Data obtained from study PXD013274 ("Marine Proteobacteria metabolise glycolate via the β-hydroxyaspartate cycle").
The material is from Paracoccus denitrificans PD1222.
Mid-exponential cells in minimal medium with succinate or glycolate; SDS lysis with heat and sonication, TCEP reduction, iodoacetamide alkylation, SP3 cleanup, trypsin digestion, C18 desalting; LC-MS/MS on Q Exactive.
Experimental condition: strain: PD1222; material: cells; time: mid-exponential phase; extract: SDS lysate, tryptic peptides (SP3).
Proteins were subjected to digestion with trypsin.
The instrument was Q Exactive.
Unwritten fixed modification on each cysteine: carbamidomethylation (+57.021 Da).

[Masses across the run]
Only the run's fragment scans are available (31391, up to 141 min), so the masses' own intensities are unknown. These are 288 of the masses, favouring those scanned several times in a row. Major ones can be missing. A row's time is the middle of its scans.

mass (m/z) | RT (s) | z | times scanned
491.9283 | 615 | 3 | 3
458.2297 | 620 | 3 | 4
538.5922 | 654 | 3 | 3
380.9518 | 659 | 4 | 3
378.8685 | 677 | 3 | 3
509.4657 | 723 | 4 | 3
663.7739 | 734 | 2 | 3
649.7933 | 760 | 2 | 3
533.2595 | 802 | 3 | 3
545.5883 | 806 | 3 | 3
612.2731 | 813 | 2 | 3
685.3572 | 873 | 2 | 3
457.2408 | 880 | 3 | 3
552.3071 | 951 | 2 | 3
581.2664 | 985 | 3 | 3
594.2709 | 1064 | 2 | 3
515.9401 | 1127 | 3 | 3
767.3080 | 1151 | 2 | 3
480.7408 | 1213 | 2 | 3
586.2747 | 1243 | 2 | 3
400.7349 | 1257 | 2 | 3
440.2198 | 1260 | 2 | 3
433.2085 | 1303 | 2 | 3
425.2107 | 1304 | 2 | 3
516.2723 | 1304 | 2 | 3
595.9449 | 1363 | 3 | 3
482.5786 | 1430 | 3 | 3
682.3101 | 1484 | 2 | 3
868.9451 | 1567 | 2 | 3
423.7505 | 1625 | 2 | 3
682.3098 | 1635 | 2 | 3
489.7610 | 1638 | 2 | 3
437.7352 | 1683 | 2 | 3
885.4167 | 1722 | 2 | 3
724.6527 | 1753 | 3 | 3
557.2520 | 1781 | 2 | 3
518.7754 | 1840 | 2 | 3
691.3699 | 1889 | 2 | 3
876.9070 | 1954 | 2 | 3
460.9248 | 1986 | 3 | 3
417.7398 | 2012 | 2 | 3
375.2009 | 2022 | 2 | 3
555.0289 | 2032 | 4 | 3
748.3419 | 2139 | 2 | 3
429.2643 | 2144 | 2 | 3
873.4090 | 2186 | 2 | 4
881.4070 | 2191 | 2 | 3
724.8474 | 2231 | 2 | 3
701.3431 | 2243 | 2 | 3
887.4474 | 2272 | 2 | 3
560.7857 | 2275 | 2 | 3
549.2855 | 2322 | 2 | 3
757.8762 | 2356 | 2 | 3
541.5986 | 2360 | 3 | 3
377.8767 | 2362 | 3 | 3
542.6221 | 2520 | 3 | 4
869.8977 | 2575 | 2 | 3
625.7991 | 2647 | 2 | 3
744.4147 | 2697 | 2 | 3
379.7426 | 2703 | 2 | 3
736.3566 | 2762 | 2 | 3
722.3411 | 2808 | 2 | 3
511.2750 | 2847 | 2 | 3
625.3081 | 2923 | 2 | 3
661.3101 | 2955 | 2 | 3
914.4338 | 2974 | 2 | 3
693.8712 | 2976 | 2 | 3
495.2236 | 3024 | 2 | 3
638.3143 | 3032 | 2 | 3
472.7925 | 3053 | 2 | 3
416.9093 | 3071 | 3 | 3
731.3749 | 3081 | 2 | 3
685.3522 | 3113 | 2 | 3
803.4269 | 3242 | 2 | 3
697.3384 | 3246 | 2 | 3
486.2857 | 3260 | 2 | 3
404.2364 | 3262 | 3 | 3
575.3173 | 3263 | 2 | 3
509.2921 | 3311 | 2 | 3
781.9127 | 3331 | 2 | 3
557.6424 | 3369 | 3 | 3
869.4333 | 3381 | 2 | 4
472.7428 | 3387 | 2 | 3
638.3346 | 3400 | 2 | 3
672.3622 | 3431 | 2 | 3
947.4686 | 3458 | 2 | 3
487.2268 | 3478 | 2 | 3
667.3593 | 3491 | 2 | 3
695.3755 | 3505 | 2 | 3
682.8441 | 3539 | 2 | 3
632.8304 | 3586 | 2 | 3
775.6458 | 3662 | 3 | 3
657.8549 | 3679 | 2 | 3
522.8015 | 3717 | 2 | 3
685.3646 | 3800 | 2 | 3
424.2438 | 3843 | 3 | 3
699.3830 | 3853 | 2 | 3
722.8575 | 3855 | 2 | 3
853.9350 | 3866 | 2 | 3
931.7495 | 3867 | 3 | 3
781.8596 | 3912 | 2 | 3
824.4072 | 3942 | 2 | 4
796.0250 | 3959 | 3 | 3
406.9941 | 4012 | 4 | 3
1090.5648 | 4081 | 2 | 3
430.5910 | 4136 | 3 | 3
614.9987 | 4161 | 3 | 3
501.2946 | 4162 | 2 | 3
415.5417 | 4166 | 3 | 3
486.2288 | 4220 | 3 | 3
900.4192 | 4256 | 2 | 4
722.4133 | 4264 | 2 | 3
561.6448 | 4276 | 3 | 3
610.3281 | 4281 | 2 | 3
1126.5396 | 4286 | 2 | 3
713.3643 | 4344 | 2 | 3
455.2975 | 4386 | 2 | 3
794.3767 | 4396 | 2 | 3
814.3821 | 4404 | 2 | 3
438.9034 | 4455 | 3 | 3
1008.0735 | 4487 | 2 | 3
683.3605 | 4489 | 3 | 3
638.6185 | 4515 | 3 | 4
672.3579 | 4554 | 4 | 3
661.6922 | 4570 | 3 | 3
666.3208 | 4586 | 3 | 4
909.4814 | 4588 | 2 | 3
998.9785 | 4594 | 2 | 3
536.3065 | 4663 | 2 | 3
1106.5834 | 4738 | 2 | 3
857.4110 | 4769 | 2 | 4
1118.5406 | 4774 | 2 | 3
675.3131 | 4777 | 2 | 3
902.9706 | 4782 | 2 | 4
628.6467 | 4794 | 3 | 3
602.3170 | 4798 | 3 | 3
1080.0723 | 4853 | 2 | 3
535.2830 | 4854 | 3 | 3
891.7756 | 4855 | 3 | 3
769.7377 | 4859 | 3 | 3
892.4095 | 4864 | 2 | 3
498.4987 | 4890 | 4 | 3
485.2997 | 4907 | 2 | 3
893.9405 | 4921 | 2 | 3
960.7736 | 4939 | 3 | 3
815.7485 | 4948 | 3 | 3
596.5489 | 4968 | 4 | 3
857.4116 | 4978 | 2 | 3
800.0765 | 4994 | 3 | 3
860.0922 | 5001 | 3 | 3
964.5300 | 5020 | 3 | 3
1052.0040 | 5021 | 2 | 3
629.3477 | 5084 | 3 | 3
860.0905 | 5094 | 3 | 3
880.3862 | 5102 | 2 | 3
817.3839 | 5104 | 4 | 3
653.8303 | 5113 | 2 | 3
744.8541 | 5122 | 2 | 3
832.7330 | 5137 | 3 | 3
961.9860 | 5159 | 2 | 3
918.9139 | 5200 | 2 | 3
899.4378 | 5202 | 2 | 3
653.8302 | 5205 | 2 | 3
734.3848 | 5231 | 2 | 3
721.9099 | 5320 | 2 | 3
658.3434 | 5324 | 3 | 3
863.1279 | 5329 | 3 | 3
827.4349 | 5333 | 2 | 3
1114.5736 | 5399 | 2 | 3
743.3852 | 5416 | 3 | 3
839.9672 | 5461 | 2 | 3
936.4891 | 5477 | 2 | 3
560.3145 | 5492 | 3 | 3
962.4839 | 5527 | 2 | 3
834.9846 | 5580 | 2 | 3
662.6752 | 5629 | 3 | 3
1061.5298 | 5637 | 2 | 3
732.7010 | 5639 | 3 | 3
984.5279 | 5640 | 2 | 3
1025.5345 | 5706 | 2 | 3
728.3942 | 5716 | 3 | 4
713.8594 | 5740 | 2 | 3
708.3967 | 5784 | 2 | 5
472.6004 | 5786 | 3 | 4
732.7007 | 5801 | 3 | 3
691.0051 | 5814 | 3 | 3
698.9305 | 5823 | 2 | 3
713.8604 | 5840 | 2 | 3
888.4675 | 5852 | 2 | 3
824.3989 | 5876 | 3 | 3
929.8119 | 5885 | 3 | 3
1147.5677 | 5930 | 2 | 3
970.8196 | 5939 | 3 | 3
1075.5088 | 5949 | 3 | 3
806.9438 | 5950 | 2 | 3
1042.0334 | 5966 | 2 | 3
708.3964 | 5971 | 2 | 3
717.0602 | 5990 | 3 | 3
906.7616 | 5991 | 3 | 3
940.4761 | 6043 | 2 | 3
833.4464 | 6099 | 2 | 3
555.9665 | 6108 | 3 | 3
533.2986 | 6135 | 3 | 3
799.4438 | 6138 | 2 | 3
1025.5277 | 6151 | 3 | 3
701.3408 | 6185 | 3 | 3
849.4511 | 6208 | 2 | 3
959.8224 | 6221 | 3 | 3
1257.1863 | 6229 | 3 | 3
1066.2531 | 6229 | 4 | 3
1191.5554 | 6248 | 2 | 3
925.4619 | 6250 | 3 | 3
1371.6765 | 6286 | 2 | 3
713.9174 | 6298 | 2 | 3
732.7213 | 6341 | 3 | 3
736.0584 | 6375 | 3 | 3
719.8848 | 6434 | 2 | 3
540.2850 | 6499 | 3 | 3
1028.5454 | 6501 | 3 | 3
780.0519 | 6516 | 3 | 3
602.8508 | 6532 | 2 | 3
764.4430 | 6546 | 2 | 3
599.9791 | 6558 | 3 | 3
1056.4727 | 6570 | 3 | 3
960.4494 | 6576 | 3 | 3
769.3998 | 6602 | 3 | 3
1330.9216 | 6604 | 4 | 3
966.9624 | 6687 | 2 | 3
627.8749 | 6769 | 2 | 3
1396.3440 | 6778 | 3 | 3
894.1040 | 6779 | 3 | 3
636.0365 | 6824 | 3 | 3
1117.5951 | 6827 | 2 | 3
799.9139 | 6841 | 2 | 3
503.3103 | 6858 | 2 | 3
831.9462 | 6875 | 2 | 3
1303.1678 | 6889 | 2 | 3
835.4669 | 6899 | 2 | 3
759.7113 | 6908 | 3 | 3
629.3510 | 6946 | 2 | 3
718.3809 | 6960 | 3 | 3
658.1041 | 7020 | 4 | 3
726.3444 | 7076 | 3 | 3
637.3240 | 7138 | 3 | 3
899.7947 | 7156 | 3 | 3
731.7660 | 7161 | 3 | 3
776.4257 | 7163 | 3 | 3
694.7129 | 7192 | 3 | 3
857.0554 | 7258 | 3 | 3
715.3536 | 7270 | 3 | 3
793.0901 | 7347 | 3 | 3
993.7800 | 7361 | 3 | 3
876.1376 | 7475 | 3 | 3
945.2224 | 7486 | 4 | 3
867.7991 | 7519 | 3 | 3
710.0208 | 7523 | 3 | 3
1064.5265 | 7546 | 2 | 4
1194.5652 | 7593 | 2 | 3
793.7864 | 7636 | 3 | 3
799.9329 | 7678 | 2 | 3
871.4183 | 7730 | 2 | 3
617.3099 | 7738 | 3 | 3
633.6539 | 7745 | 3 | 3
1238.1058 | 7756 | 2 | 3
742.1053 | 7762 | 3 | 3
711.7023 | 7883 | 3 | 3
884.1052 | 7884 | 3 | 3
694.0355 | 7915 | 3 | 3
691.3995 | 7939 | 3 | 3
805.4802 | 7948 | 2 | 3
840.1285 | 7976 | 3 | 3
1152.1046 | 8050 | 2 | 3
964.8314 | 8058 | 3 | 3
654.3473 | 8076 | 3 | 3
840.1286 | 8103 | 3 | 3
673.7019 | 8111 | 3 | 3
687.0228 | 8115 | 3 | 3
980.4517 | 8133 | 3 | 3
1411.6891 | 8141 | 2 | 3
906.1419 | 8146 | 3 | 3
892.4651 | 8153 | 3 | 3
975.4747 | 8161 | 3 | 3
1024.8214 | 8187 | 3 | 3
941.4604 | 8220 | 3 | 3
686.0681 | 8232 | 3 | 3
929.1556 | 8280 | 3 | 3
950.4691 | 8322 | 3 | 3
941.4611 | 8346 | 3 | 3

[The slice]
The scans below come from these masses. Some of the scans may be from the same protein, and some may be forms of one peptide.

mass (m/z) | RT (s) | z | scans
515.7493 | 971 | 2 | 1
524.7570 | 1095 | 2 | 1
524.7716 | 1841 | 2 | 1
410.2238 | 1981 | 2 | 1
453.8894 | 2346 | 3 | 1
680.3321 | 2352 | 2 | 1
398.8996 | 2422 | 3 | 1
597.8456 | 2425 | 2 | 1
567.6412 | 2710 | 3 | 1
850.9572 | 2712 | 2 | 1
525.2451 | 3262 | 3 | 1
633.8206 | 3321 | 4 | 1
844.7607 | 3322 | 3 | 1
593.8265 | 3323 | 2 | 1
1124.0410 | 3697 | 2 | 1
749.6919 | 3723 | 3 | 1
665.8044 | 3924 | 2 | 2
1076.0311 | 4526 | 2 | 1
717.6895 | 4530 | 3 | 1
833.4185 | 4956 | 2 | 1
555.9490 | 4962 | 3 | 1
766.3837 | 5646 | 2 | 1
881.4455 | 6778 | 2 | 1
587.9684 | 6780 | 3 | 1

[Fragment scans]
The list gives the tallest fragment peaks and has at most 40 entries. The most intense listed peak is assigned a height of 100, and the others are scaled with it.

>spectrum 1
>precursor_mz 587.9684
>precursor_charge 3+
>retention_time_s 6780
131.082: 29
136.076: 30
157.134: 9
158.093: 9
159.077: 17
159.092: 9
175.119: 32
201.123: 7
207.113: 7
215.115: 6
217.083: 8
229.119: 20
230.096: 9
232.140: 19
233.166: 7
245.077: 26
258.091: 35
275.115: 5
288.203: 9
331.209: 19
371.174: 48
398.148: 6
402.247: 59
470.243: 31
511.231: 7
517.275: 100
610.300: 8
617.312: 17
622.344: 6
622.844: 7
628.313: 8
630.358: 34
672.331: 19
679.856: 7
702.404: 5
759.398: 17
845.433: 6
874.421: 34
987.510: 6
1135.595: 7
Potential peptides:
1. SAPCIVFIDEIDAVGR: 99%
Identified fragments: a2 131.082, y1-NH3 158.093, b2 159.077, y1 175.119, int ID-CO 201.123, y2-NH3 215.115, int DE-CO 217.083, int ID 229.119, int PC-CO 230.096, y2 232.140, int DE 245.077, int PC 258.091, y3 331.209, int PCI 371.174, b4-H2O 398.148, y4 402.247, int PCIV 470.243, b5-H2O 511.231, y5 517.275, b6-H2O 610.300, int PCIVF 617.312, b6 628.313, y6 630.358, y7 759.398, y8 874.421, y9 987.510

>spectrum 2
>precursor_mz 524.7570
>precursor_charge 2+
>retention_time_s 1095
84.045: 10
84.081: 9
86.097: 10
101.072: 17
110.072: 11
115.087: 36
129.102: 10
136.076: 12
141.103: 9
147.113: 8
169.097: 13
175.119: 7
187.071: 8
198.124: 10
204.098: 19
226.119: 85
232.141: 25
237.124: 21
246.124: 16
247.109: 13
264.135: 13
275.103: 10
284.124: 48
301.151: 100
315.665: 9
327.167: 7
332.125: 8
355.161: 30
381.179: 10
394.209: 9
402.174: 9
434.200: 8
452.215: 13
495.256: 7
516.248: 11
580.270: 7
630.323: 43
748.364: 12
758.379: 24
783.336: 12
Potential peptides:
1. PAPDAAPQPQG: 99%
Identified fragments: Q-NH3 immonium 84.045, Q immonium 101.072, a2 141.103, b2 169.097, y2-NH3 187.071, y2 204.098, y3-NH3 284.124, y3 301.151, int APDA 355.161, b4 381.179, int APQP 394.209, b5-H2O 434.200, b5 452.215, parent-NH3++ 516.248, y6-NH3 580.270, b8 748.364

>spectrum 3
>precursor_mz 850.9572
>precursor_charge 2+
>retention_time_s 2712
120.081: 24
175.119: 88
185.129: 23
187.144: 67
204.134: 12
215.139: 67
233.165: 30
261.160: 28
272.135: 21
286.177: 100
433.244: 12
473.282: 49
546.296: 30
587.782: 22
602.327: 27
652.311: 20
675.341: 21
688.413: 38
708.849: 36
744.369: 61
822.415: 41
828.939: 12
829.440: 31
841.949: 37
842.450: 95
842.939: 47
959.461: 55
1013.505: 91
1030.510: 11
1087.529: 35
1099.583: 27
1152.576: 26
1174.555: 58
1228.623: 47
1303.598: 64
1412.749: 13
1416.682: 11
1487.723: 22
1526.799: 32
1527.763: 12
Potential peptides:
1. LFATVRPQGEELANR: 99%
Identified fragments: F immonium 120.081, y1 175.119, int LA 185.129, a2 233.165, b2 261.160, y2-NH3 272.135, b4 433.244, y4 473.282, y5 602.327, b6 688.413, parent-H2O++ 841.949, parent-NH3++ 842.450, y9 1013.505, b10 1099.583, y10-NH3 1152.576, b11 1228.623, b13 1412.749, b14 1526.799
Further peaks fit a co-eluting peptide: TIAIESGAHFEGSVQR, charge 2, m/z 851.43; its peaks: b2 215.139, b3 286.177, y5 546.296, y6 675.341, y7 822.415, y9 1030.510, y10 1087.529, y11 1174.555, y12 1303.598, y13 1416.682, y14 1487.723

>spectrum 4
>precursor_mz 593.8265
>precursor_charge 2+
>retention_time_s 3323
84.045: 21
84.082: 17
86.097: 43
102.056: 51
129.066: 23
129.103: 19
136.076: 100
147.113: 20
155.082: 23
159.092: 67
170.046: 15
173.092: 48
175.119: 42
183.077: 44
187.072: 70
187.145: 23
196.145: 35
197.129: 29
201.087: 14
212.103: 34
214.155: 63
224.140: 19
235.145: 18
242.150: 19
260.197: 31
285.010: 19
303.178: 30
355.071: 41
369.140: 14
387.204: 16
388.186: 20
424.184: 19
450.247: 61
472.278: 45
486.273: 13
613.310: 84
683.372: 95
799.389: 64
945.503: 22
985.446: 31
Potential peptides:
1. QIYVPNPDIK: 99%
Identified fragments: Q-NH3 immonium 84.045, K-NH3 immonium 84.082, L/I immonium 86.097, y1-H2O 129.103, Y immonium 136.076, y1 147.113, a2 214.155, b2-H2O 224.140, b2 242.150, y2 260.197, b3-H2O 387.204, b3-NH3 388.186, int PNPD 424.184, y4 472.278, b4-H2O 486.273, y6 683.372, y8 945.503

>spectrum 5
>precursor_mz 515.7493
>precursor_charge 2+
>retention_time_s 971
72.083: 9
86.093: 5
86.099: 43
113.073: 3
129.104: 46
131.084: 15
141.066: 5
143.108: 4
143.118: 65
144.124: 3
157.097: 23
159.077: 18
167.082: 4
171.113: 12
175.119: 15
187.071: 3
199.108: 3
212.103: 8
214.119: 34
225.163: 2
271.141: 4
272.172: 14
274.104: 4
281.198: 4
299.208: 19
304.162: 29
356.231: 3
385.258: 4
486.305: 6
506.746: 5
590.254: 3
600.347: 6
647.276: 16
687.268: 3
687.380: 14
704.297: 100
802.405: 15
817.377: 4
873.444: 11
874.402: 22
Potential peptides:
1. GVGIGGGNDER: 99%
Identified fragments: V immonium 72.083, L/I immonium 86.099, a2 129.104, int GI-CO 143.118, b2 157.097, int GI 171.113, y1 175.119, b3 214.119, y2 304.162, parent-H2O++ 506.746, y5 590.254, y6 647.276, y7-NH3 687.268, y7 704.297, y8 817.377, y9 874.402

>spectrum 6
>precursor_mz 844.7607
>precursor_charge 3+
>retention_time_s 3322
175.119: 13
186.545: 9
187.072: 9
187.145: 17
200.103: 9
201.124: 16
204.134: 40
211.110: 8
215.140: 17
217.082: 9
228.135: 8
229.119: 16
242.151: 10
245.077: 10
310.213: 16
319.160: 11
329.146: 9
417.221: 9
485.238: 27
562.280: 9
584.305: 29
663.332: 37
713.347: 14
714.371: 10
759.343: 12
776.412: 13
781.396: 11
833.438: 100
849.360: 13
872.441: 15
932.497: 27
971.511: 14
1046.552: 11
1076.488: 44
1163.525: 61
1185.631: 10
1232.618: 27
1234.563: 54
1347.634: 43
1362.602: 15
Potential peptides:
1. VEKDEISAVTIDGENVGITDKDGK: 99%
Identified fragments: int GE 187.072, a2 201.124, y2 204.134, b2-H2O 211.110, int TD 217.082, b2 229.119, int DE 245.077, y3 319.160, y8++ 417.221, y5 562.280, b11-H2O++ 584.305, y6 663.332, b6 714.371, y7 776.412, y15++ 781.396, y8 833.438, b8 872.441, y9 932.497, b9 971.511, y10 1046.552, b11 1185.631, y12 1232.618, y13 1347.634
Further peaks fit a co-eluting peptide: ITIQASGGLSDDEIDR, charge 2, m/z 845.42; its peaks: y1 175.119, b2 215.140, y7 849.360, y10 1076.488, y11 1163.525, y12 1234.563

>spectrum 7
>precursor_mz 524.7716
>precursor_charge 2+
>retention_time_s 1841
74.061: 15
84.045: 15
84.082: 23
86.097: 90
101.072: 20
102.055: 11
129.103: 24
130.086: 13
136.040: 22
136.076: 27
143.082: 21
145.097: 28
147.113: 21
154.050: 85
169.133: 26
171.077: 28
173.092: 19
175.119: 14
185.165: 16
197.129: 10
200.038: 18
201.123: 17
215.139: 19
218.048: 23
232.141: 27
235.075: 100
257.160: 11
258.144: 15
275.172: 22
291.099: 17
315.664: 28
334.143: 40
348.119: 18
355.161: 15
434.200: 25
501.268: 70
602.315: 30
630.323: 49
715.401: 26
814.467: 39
Potential peptides:
1. SM[Oxidation]VLTPEQK: 99%
Identified fragments: T immonium 74.061, E-H2O immonium 84.045, K-NH3 immonium 84.082, L/I immonium 86.097, Q immonium 101.072, E immonium 102.055, y1-H2O 129.103, y1-NH3 130.086, y1 147.113, b2-CH4SO 171.077, int LT-H2O 197.129, int LT 215.139, b2 235.075, y2-H2O 257.160, y2-NH3 258.144, y2 275.172, b3 334.143, int PEQ 355.161, y4 501.268, y5 602.315, y6 715.401, y7 814.467

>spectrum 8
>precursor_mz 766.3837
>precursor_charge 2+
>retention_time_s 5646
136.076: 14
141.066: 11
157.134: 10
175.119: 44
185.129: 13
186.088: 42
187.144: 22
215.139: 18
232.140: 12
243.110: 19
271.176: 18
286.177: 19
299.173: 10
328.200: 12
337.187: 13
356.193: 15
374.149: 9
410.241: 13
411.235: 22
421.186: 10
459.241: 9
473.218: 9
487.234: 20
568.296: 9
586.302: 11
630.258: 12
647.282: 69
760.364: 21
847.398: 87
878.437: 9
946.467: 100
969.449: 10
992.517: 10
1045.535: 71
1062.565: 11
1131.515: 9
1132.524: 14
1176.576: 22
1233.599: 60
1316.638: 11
Potential peptides:
1. GGALGMVVSLPEMDR: 99%
Identified fragments: int AL-CO 157.134, y1 175.119, int AL 185.129, b3 186.088, a4 271.176, int VVS 286.177, b4 299.173, a5 328.200, b5 356.193, y3 421.186, a6 459.241, b6 487.234, b7-H2O 568.296, b7 586.302, y5-NH3 630.258, y5 647.282, y6 760.364, y7 847.398, y8 946.467, y9 1045.535, y10 1176.576, y11 1233.599

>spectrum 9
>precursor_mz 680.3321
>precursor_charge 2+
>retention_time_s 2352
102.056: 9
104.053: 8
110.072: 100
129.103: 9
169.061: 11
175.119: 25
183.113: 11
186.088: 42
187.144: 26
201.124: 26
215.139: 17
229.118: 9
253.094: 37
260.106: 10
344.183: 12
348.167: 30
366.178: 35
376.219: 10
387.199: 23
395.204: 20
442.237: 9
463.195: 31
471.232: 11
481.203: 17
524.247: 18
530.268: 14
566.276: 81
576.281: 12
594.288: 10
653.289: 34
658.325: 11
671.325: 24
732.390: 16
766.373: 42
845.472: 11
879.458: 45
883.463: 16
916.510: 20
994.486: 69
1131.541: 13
Potential peptides:
1. EVHDLIEEGYR: 99%
Identified fragments: a1 102.056, H immonium 110.072, y1 175.119, a2 201.124, b2 229.118, int HD 253.094, b3-H2O 348.167, b3 366.178, y3 395.204, b4-H2O 463.195, b4 481.203, y4 524.247, y9++ 566.276, b5-H2O 576.281, b5 594.288, y5 653.289, parent-H2O++ 671.325, y6 766.373, y7 879.458, y8 994.486, y9 1131.541

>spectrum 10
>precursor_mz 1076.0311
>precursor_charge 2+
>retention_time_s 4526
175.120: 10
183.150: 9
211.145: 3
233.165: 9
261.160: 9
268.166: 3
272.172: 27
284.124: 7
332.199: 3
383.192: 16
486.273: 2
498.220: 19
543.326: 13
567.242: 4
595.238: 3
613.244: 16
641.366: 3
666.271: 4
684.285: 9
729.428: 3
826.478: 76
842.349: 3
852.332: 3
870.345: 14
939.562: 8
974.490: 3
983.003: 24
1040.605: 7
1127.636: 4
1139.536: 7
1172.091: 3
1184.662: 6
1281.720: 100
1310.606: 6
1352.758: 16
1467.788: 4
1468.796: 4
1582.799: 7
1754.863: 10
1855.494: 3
Potential peptides:
1. GEPLGDDDAPGSTIPSVSAIPR: 99%
Identified fragments: y1 175.120, int PL-CO 183.150, int PL 211.145, int PLG 268.166, y2 272.172, b3 284.124, int PLGD 383.192, int PLGDD 498.220, y5 543.326, int PLGDDD 613.244, y13++ 641.366, b7-H2O 666.271, b7 684.285, y7 729.428, y8 826.478, a9 842.349, b9-H2O 852.332, b9 870.345, y9 939.562, y20-NH3++ 974.490, y20++ 983.003, y10 1040.605, y11 1127.636, y12 1184.662, y13 1281.720, y14 1352.758, y15 1467.788, y15 13C 1468.796, y16 1582.799, y18 1754.863

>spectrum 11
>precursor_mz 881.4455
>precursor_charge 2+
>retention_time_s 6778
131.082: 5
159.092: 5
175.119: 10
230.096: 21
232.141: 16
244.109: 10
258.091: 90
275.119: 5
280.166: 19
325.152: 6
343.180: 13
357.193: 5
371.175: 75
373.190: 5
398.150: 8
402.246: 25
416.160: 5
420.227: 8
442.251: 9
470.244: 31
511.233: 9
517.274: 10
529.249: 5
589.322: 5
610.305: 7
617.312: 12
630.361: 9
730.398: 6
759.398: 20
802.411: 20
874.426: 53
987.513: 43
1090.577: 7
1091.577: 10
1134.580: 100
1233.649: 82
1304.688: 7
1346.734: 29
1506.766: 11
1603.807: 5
Same neutral mass as scan 1, in a different charge state and at about the same time. Recurring here: scan 1's y1, y2, y4, y5, y6, y7, y8 and y9.
Potential peptides:
1. SAPCIVFIDEIDAVGR: 99%
Identified fragments: a2 131.082, y1 175.119, int PC-CO 230.096, y2 232.141, int PC 258.091, int PCI 371.175, int CIV 373.190, b4-H2O 398.150, y4 402.246, b4 416.160, int PCIV 470.244, b5-H2O 511.233, y5 517.274, b5 529.249, b6-H2O 610.305, int PCIVF 617.312, y6 630.361, int PCIVFI 730.398, y7 759.398, y14++ 802.411, y8 874.426, y9 987.513, y10 1134.580, y11 1233.649, y12 1346.734, y13 1506.766, y14 1603.807

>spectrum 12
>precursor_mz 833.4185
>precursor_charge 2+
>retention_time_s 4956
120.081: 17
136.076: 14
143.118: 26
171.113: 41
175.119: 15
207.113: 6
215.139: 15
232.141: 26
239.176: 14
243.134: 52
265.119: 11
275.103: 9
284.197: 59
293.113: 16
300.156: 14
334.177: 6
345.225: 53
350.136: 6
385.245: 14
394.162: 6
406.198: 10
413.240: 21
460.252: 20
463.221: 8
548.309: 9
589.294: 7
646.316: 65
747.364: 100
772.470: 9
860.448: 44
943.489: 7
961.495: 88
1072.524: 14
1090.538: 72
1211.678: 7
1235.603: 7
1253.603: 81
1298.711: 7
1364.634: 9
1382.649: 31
Potential peptides:
1. GLLEYETLTGEDIGR: 99%
Identified fragments: Y immonium 136.076, a2 143.118, b2 171.113, y1 175.119, int TL 215.139, y2 232.141, int LE 243.134, int EY-CO 265.119, int EY-H2O 275.103, b3 284.197, int EY 293.113, y3 345.225, a4 385.245, int YET 394.162, int LEY 406.198, b4 413.240, y4 460.252, y5 589.294, y6 646.316, y7 747.364, y8 860.448, y9-H2O 943.489, y9 961.495, y10-H2O 1072.524, y10 1090.538, y11-H2O 1235.603, y11 1253.603, y12-H2O 1364.634, y12 1382.649

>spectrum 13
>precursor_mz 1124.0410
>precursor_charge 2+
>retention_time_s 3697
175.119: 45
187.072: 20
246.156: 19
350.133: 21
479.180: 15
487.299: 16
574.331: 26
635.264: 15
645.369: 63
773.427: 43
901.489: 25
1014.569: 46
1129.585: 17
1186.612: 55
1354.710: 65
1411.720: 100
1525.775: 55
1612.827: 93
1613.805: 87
Potential peptides:
1. YGEEGVSNGPAGDIQQASQLAR: 99%
Identified fragments: y1 175.119, int GE 187.072, y2 246.156, b3 350.133, b4 479.180, y4 487.299, y5 574.331, b6 635.264, y6 645.369, y7 773.427, y8 901.489, y9 1014.569, y10 1129.585, y11 1186.612, y13 1354.710, y14 1411.720, y15 1525.775

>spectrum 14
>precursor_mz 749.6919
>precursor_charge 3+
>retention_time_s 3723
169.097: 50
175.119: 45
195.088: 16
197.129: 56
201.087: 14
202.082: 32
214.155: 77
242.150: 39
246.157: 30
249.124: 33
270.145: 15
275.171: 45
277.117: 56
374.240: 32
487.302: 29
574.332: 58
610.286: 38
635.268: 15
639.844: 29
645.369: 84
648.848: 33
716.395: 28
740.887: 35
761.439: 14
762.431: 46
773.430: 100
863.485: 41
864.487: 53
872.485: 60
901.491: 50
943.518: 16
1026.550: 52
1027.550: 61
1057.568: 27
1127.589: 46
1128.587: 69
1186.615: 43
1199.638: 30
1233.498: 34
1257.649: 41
The same neutral mass as scan 13, at another charge and at about the same time. The peaks in common include scan 13's y1, y2, y4, y5, y6, y7, y8 and y11.
Potential peptides:
1. YGEEGVSNGPAGDIQQASQLAR: 99%
Identified fragments: y1 175.119, y2 246.157, y4 487.302, y5 574.332, b6 635.268, y6 645.369, y7 773.430, y8 901.491, y11 1186.615, b13 1233.498, y12 1257.649

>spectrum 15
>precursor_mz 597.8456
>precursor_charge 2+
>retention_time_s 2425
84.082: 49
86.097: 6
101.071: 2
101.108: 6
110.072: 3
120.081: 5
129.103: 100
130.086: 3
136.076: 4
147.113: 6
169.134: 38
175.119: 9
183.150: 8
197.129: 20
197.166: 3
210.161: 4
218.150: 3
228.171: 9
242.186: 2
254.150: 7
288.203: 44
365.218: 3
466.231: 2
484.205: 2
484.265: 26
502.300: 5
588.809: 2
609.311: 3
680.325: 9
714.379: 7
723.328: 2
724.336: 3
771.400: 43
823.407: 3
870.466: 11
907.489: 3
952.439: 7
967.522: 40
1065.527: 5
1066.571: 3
Potential peptides:
1. KVPVGPDVDLR: 99%
Identified fragments: K-NH3 immonium 84.082, L/I immonium 86.097, a1 101.108, int VP-CO 169.134, y1 175.119, int VP 197.129, b2-H2O 210.161, b2 228.171, int PVG 254.150, y2 288.203, int PVGPD 466.231, y9++ 484.265, y4 502.300, y6 714.379, y7 771.400, y8 870.466, b9 907.489, y9 967.522

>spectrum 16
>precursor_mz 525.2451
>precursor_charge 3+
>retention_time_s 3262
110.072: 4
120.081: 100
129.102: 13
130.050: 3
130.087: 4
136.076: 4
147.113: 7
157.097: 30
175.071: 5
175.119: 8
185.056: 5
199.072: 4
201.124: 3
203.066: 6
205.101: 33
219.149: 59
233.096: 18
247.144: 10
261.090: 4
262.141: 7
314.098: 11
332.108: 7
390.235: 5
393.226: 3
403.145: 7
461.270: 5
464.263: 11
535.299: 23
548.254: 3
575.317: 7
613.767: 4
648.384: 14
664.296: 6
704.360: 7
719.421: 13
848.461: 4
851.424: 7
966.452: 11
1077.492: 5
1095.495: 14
Potential peptides:
1. FVTMEDFENAKDK: 99%
Identified fragments: F immonium 120.081, y1-H2O 129.102, y1-NH3 130.087, y1 147.113, int VT 201.124, int TM-CO 205.101, a2 219.149, int TM 233.096, b2 247.144, int ME 261.090, y2 262.141, y3 390.235, y4 461.270, y9++ 548.254, y5 575.317, y10++ 613.767, y11++ 664.296, y6 704.360, y7 851.424, y8 966.452, y9-H2O 1077.492, y9 1095.495
Further peaks fit a co-eluting peptide: DSEALAAFAR, charge 2, m/z 525.76; its peaks: y1 175.119, b2 203.066, b3 332.108, y3 393.226, b4 403.145, y4 464.263, y5 535.299, y6 648.384, y7 719.421, y8 848.461

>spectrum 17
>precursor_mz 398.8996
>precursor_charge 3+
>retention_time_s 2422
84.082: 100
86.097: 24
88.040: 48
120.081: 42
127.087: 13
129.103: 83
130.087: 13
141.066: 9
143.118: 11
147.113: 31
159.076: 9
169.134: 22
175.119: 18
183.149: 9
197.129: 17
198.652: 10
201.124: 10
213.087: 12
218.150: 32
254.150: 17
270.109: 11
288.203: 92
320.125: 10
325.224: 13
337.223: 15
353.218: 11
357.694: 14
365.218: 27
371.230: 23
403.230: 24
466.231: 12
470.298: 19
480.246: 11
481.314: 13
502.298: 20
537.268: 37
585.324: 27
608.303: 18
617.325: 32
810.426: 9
The same neutral mass as scan 15, at another charge and at about the same time. The peaks in common include scan 15's y1, y2 and y4.
Potential peptides:
1. KVPVGPDVDLR: 99%
Identified fragments: K-NH3 immonium 84.082, L/I immonium 86.097, D immonium 88.040, y1 175.119, int PVG 254.150, int GPD 270.109, y2 288.203, b3 325.224, int VPVG 353.218, y6++ 357.694, y3 403.230, int PVGPD 466.231, b5 481.314, y4 502.298, y5 617.325
Further peaks fit a co-eluting peptide: KLEVDAGDFAK, charge 3, m/z 398.21; its peaks: y1 147.113, y2 218.150, y3 365.218, b3 371.230, b4 470.298, y4 480.246, y5 537.268, b5 585.324, y6 608.303

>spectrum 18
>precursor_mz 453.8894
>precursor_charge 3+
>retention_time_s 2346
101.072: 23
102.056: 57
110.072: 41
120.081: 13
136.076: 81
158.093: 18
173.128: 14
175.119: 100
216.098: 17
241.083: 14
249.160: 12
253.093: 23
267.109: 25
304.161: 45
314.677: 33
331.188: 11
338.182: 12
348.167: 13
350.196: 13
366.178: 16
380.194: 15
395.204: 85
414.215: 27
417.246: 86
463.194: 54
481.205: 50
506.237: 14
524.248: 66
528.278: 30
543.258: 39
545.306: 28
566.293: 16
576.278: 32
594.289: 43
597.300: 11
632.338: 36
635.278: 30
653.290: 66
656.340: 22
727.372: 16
Same neutral mass as scan 9, at another charge and at about the same time. Shared peaks include scan 9's b3, b4, b5, y1, y3, y4 and y5.
Potential peptides:
1. EVHDLIEEGYR: 99%
Identified fragments: a1 102.056, H immonium 110.072, Y immonium 136.076, y1-NH3 158.093, y1 175.119, int HD 253.093, y2 338.182, b3-H2O 348.167, b3 366.178, y3 395.204, b4-H2O 463.194, b4 481.205, y4-H2O 506.237, y4 524.248, a5 566.293, b5-H2O 576.278, b5 594.289, y5-H2O 635.278, y5 653.290
Further peaks fit a co-eluting peptide: YLHEIASQIER, charge 3, m/z 453.57; its peaks: y2 304.161, b3 414.215, y3 417.246, b4 543.258, y4 545.306, y5 632.338, b5 656.340

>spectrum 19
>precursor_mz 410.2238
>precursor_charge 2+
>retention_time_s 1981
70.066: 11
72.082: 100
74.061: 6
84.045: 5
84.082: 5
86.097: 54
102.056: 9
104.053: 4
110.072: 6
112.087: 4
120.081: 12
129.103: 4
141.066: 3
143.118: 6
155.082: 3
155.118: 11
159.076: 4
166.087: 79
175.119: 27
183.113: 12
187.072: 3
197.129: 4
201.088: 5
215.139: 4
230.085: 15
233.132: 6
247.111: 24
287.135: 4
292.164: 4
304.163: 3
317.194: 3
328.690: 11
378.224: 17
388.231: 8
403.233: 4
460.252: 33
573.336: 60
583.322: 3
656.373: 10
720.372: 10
Potential peptides:
1. VM[Oxidation]LGVER: 99%
Identified fragments: V immonium 72.082, E-H2O immonium 84.045, L/I immonium 86.097, E immonium 102.056, M immonium 104.053, R-NH3 immonium 112.087, y1 175.119, b2-CH4SO 183.113, b2 247.111, y2-NH3 287.135, y2 304.163, parent-CH4SO++ 378.224, y3 403.233, y4 460.252, y5 573.336, y6-CH4SO 656.373, y6 720.372

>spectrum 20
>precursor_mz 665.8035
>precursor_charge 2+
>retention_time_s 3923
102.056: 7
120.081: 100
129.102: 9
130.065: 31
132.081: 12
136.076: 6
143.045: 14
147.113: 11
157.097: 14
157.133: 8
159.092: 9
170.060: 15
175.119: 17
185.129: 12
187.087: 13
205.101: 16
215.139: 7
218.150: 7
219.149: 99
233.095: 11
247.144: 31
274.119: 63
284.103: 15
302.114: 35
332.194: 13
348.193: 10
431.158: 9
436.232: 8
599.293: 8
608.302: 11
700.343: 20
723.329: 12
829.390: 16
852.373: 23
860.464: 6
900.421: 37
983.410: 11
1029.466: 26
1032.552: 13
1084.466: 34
Relative to scan 16, this peptide measures about 243.12 Da lighter. Shared peaks include that scan's b2 and y1. Shifted by that mass: that scan's y4 to 218.150 (y2 here), y5 to 332.194 (y3 here), y7 to 608.302 (y5 here), y8 to 723.329 (y6 here), y9 to 852.373 (y7 here).
Potential peptides:
1. FVTMEDFENAK: 99%
Identified fragments: E immonium 102.056, F immonium 120.081, y1-H2O 129.102, y1 147.113, int TM-CO 205.101, y2 218.150, a2 219.149, int TM 233.095, b2 247.144, y3 332.194, b3 348.193, y5 608.302, y6 723.329, y7 852.373, y8 983.410, y9 1084.466

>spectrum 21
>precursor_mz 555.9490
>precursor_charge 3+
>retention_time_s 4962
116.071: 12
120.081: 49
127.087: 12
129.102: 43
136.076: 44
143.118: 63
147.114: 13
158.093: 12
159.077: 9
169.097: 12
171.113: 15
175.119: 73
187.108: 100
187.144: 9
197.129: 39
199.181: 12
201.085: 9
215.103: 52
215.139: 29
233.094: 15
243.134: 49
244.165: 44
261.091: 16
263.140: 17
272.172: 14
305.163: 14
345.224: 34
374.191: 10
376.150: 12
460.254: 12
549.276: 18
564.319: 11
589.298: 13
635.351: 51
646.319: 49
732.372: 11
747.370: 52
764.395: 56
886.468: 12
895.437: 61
Same neutral mass as scan 12, at another charge and at about the same time. Recurring here: that scan's b2, y1, y3, y4, y5, y6 and y7.
Potential peptides:
1. GLLEYETLTGEDIGR: 99%
Identified fragments: Y immonium 136.076, a2 143.118, y1-NH3 158.093, b2 171.113, y1 175.119, y3 345.224, y7++ 374.191, y4 460.254, y5 589.298, y6 646.319, y7 747.370
Further peaks fit a co-eluting peptide: DVMEAFLER, charge 2, m/z 555.27; its peaks: b2 215.103, y4 564.319, y5 635.351, y6 764.395, y7 895.437

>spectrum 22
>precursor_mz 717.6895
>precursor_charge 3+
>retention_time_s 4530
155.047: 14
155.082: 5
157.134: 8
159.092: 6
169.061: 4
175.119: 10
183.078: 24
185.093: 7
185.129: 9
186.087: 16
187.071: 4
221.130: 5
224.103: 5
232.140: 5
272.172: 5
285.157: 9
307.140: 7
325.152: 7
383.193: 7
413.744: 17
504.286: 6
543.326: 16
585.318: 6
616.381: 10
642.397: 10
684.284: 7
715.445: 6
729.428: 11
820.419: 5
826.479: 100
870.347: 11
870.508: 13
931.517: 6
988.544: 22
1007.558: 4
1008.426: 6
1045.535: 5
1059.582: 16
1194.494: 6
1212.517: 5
Same neutral mass as scan 10, in a different charge state and at about the same time. Shared peaks include scan 10's b7, b9, y1, y2, y5, y7 and y8.
Potential peptides:
1. GEPLGDDDAPGSTIPSVSAIPR: 90%
Identified fragments: int PG 155.082, int AI-CO 157.134, b2-H2O 169.061, y1 175.119, int PS 185.093, int AI 185.129, b2 187.071, y2 272.172, int PLGD 383.193, y8++ 413.744, y5 543.326, y6 642.397, b7 684.284, y7 729.428, y8 826.479, b9 870.347, b13-H2O 1194.494

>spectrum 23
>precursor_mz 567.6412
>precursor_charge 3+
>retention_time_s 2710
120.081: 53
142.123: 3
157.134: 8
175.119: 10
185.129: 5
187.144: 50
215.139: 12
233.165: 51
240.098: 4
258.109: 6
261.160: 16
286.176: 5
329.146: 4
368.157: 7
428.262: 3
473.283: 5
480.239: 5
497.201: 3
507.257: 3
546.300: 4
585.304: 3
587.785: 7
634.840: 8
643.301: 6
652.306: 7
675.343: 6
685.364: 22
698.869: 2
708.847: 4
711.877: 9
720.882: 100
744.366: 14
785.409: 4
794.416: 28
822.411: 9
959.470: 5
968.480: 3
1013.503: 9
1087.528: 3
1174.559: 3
Same neutral mass as scan 3, in a different charge state and at about the same time. The peaks in common include scan 3's b2, y1, y4 and y9.
Potential peptides:
1. LFATVRPQGEELANR: 99%
Identified fragments: F immonium 120.081, int LA-CO 157.134, y1 175.119, int LA 185.129, a2 233.165, b2 261.160, int ATVR 428.262, y4 473.283, y9++ 507.257, y10++ 585.304, y11++ 634.840, y12++ 685.364, y13-H2O++ 711.877, y13++ 720.882, y14-H2O++ 785.409, y14++ 794.416, y9 1013.503
Further peaks fit a co-eluting peptide: TIAIESGAHFEGSVQR, charge 3, m/z 567.96; its peaks: b2 215.139, b3 286.176, y5 546.300, y6 675.343, y7 822.411, y8 959.470, y10 1087.528, y11 1174.559

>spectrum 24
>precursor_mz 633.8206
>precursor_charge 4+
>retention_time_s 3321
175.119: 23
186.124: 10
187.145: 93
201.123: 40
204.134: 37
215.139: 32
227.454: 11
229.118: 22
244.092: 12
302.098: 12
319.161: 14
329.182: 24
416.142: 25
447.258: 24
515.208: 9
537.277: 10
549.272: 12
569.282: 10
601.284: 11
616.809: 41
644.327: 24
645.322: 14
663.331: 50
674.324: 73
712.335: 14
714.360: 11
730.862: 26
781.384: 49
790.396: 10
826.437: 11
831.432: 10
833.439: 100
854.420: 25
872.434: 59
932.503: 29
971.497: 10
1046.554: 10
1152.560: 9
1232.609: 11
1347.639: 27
Same neutral mass as scan 6, in a different charge state and at about the same time. The peaks in common include scan 6's y3, y6, y8, y9, y10, y12, y13 and y15++.
Potential peptides:
1. VEKDEISAVTIDGENVGITDKDGK: 99%
Identified fragments: y2-H2O 186.124, int TI-CO 187.145, a2 201.123, y2 204.134, int TI 215.139, b2 229.118, int EN 244.092, int DGE 302.098, y3 319.161, int DGEN 416.142, y4 447.258, b5 601.284, y12++ 616.809, y6-H2O 645.322, y6 663.331, y13++ 674.324, b6 714.360, y14++ 730.862, y15++ 781.384, y8 833.439, b8-H2O 854.420, b8 872.434, y9 932.503, b9 971.497, y10 1046.554, y12 1232.609, y13 1347.639

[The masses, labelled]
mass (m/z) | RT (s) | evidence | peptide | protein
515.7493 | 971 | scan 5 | GVGIGGGNDER | ftsH
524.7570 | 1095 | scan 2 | PAPDAAPQPQG | ftsH
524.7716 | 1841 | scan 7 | SM[Oxidation]VLTPEQK | ftsH
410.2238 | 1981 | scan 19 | VM[Oxidation]LGVER | ftsH
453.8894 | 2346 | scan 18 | EVHDLIEEGYR | ftsH
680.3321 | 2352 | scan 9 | EVHDLIEEGYR | ftsH
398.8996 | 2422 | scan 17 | KVPVGPDVDLR | ftsH
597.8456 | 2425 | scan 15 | KVPVGPDVDLR | ftsH
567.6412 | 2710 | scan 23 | LFATVRPQGEELANR | ftsH
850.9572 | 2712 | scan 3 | LFATVRPQGEELANR | ftsH
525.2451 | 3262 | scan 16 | FVTMEDFENAKDK | ftsH
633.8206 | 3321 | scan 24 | VEKDEISAVTIDGENVGITDKDGK | ftsH
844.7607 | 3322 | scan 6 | VEKDEISAVTIDGENVGITDKDGK | ftsH
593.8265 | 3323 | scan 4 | QIYVPNPDIK | ftsH
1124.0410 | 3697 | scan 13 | YGEEGVSNGPAGDIQQASQLAR | ftsH
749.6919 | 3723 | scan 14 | YGEEGVSNGPAGDIQQASQLAR | ftsH
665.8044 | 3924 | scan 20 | FVTMEDFENAK | ftsH
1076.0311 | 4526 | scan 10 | GEPLGDDDAPGSTIPSVSAIPR | ftsH
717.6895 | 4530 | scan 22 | GEPLGDDDAPGSTIPSVSAIPR | ftsH
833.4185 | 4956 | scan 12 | GLLEYETLTGEDIGR | ftsH
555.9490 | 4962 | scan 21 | GLLEYETLTGEDIGR | ftsH
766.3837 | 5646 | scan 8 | GGALGMVVSLPEMDR | ftsH
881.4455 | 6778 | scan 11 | SAPCIVFIDEIDAVGR | ftsH
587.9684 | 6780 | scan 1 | SAPCIVFIDEIDAVGR | ftsH

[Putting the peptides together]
- Scans 1, 2, 3, 4, 5, 6, 7, 8, 9, 10, 11, 12, 13, 14, 15, 16, 17, 18, 19, 20, 21, 22, 23 and 24: 16 peptides of ATP-dependent zinc metalloprotease FtsH (ftsH, A1AZV8). These scans cover residues 45-83, 245-260, 263-273, 318-327, 339-349, 381-400, 402-410, 442-456, 482-503, 547-557, 576-590, 594-615 and 621-631 of its 631 residues.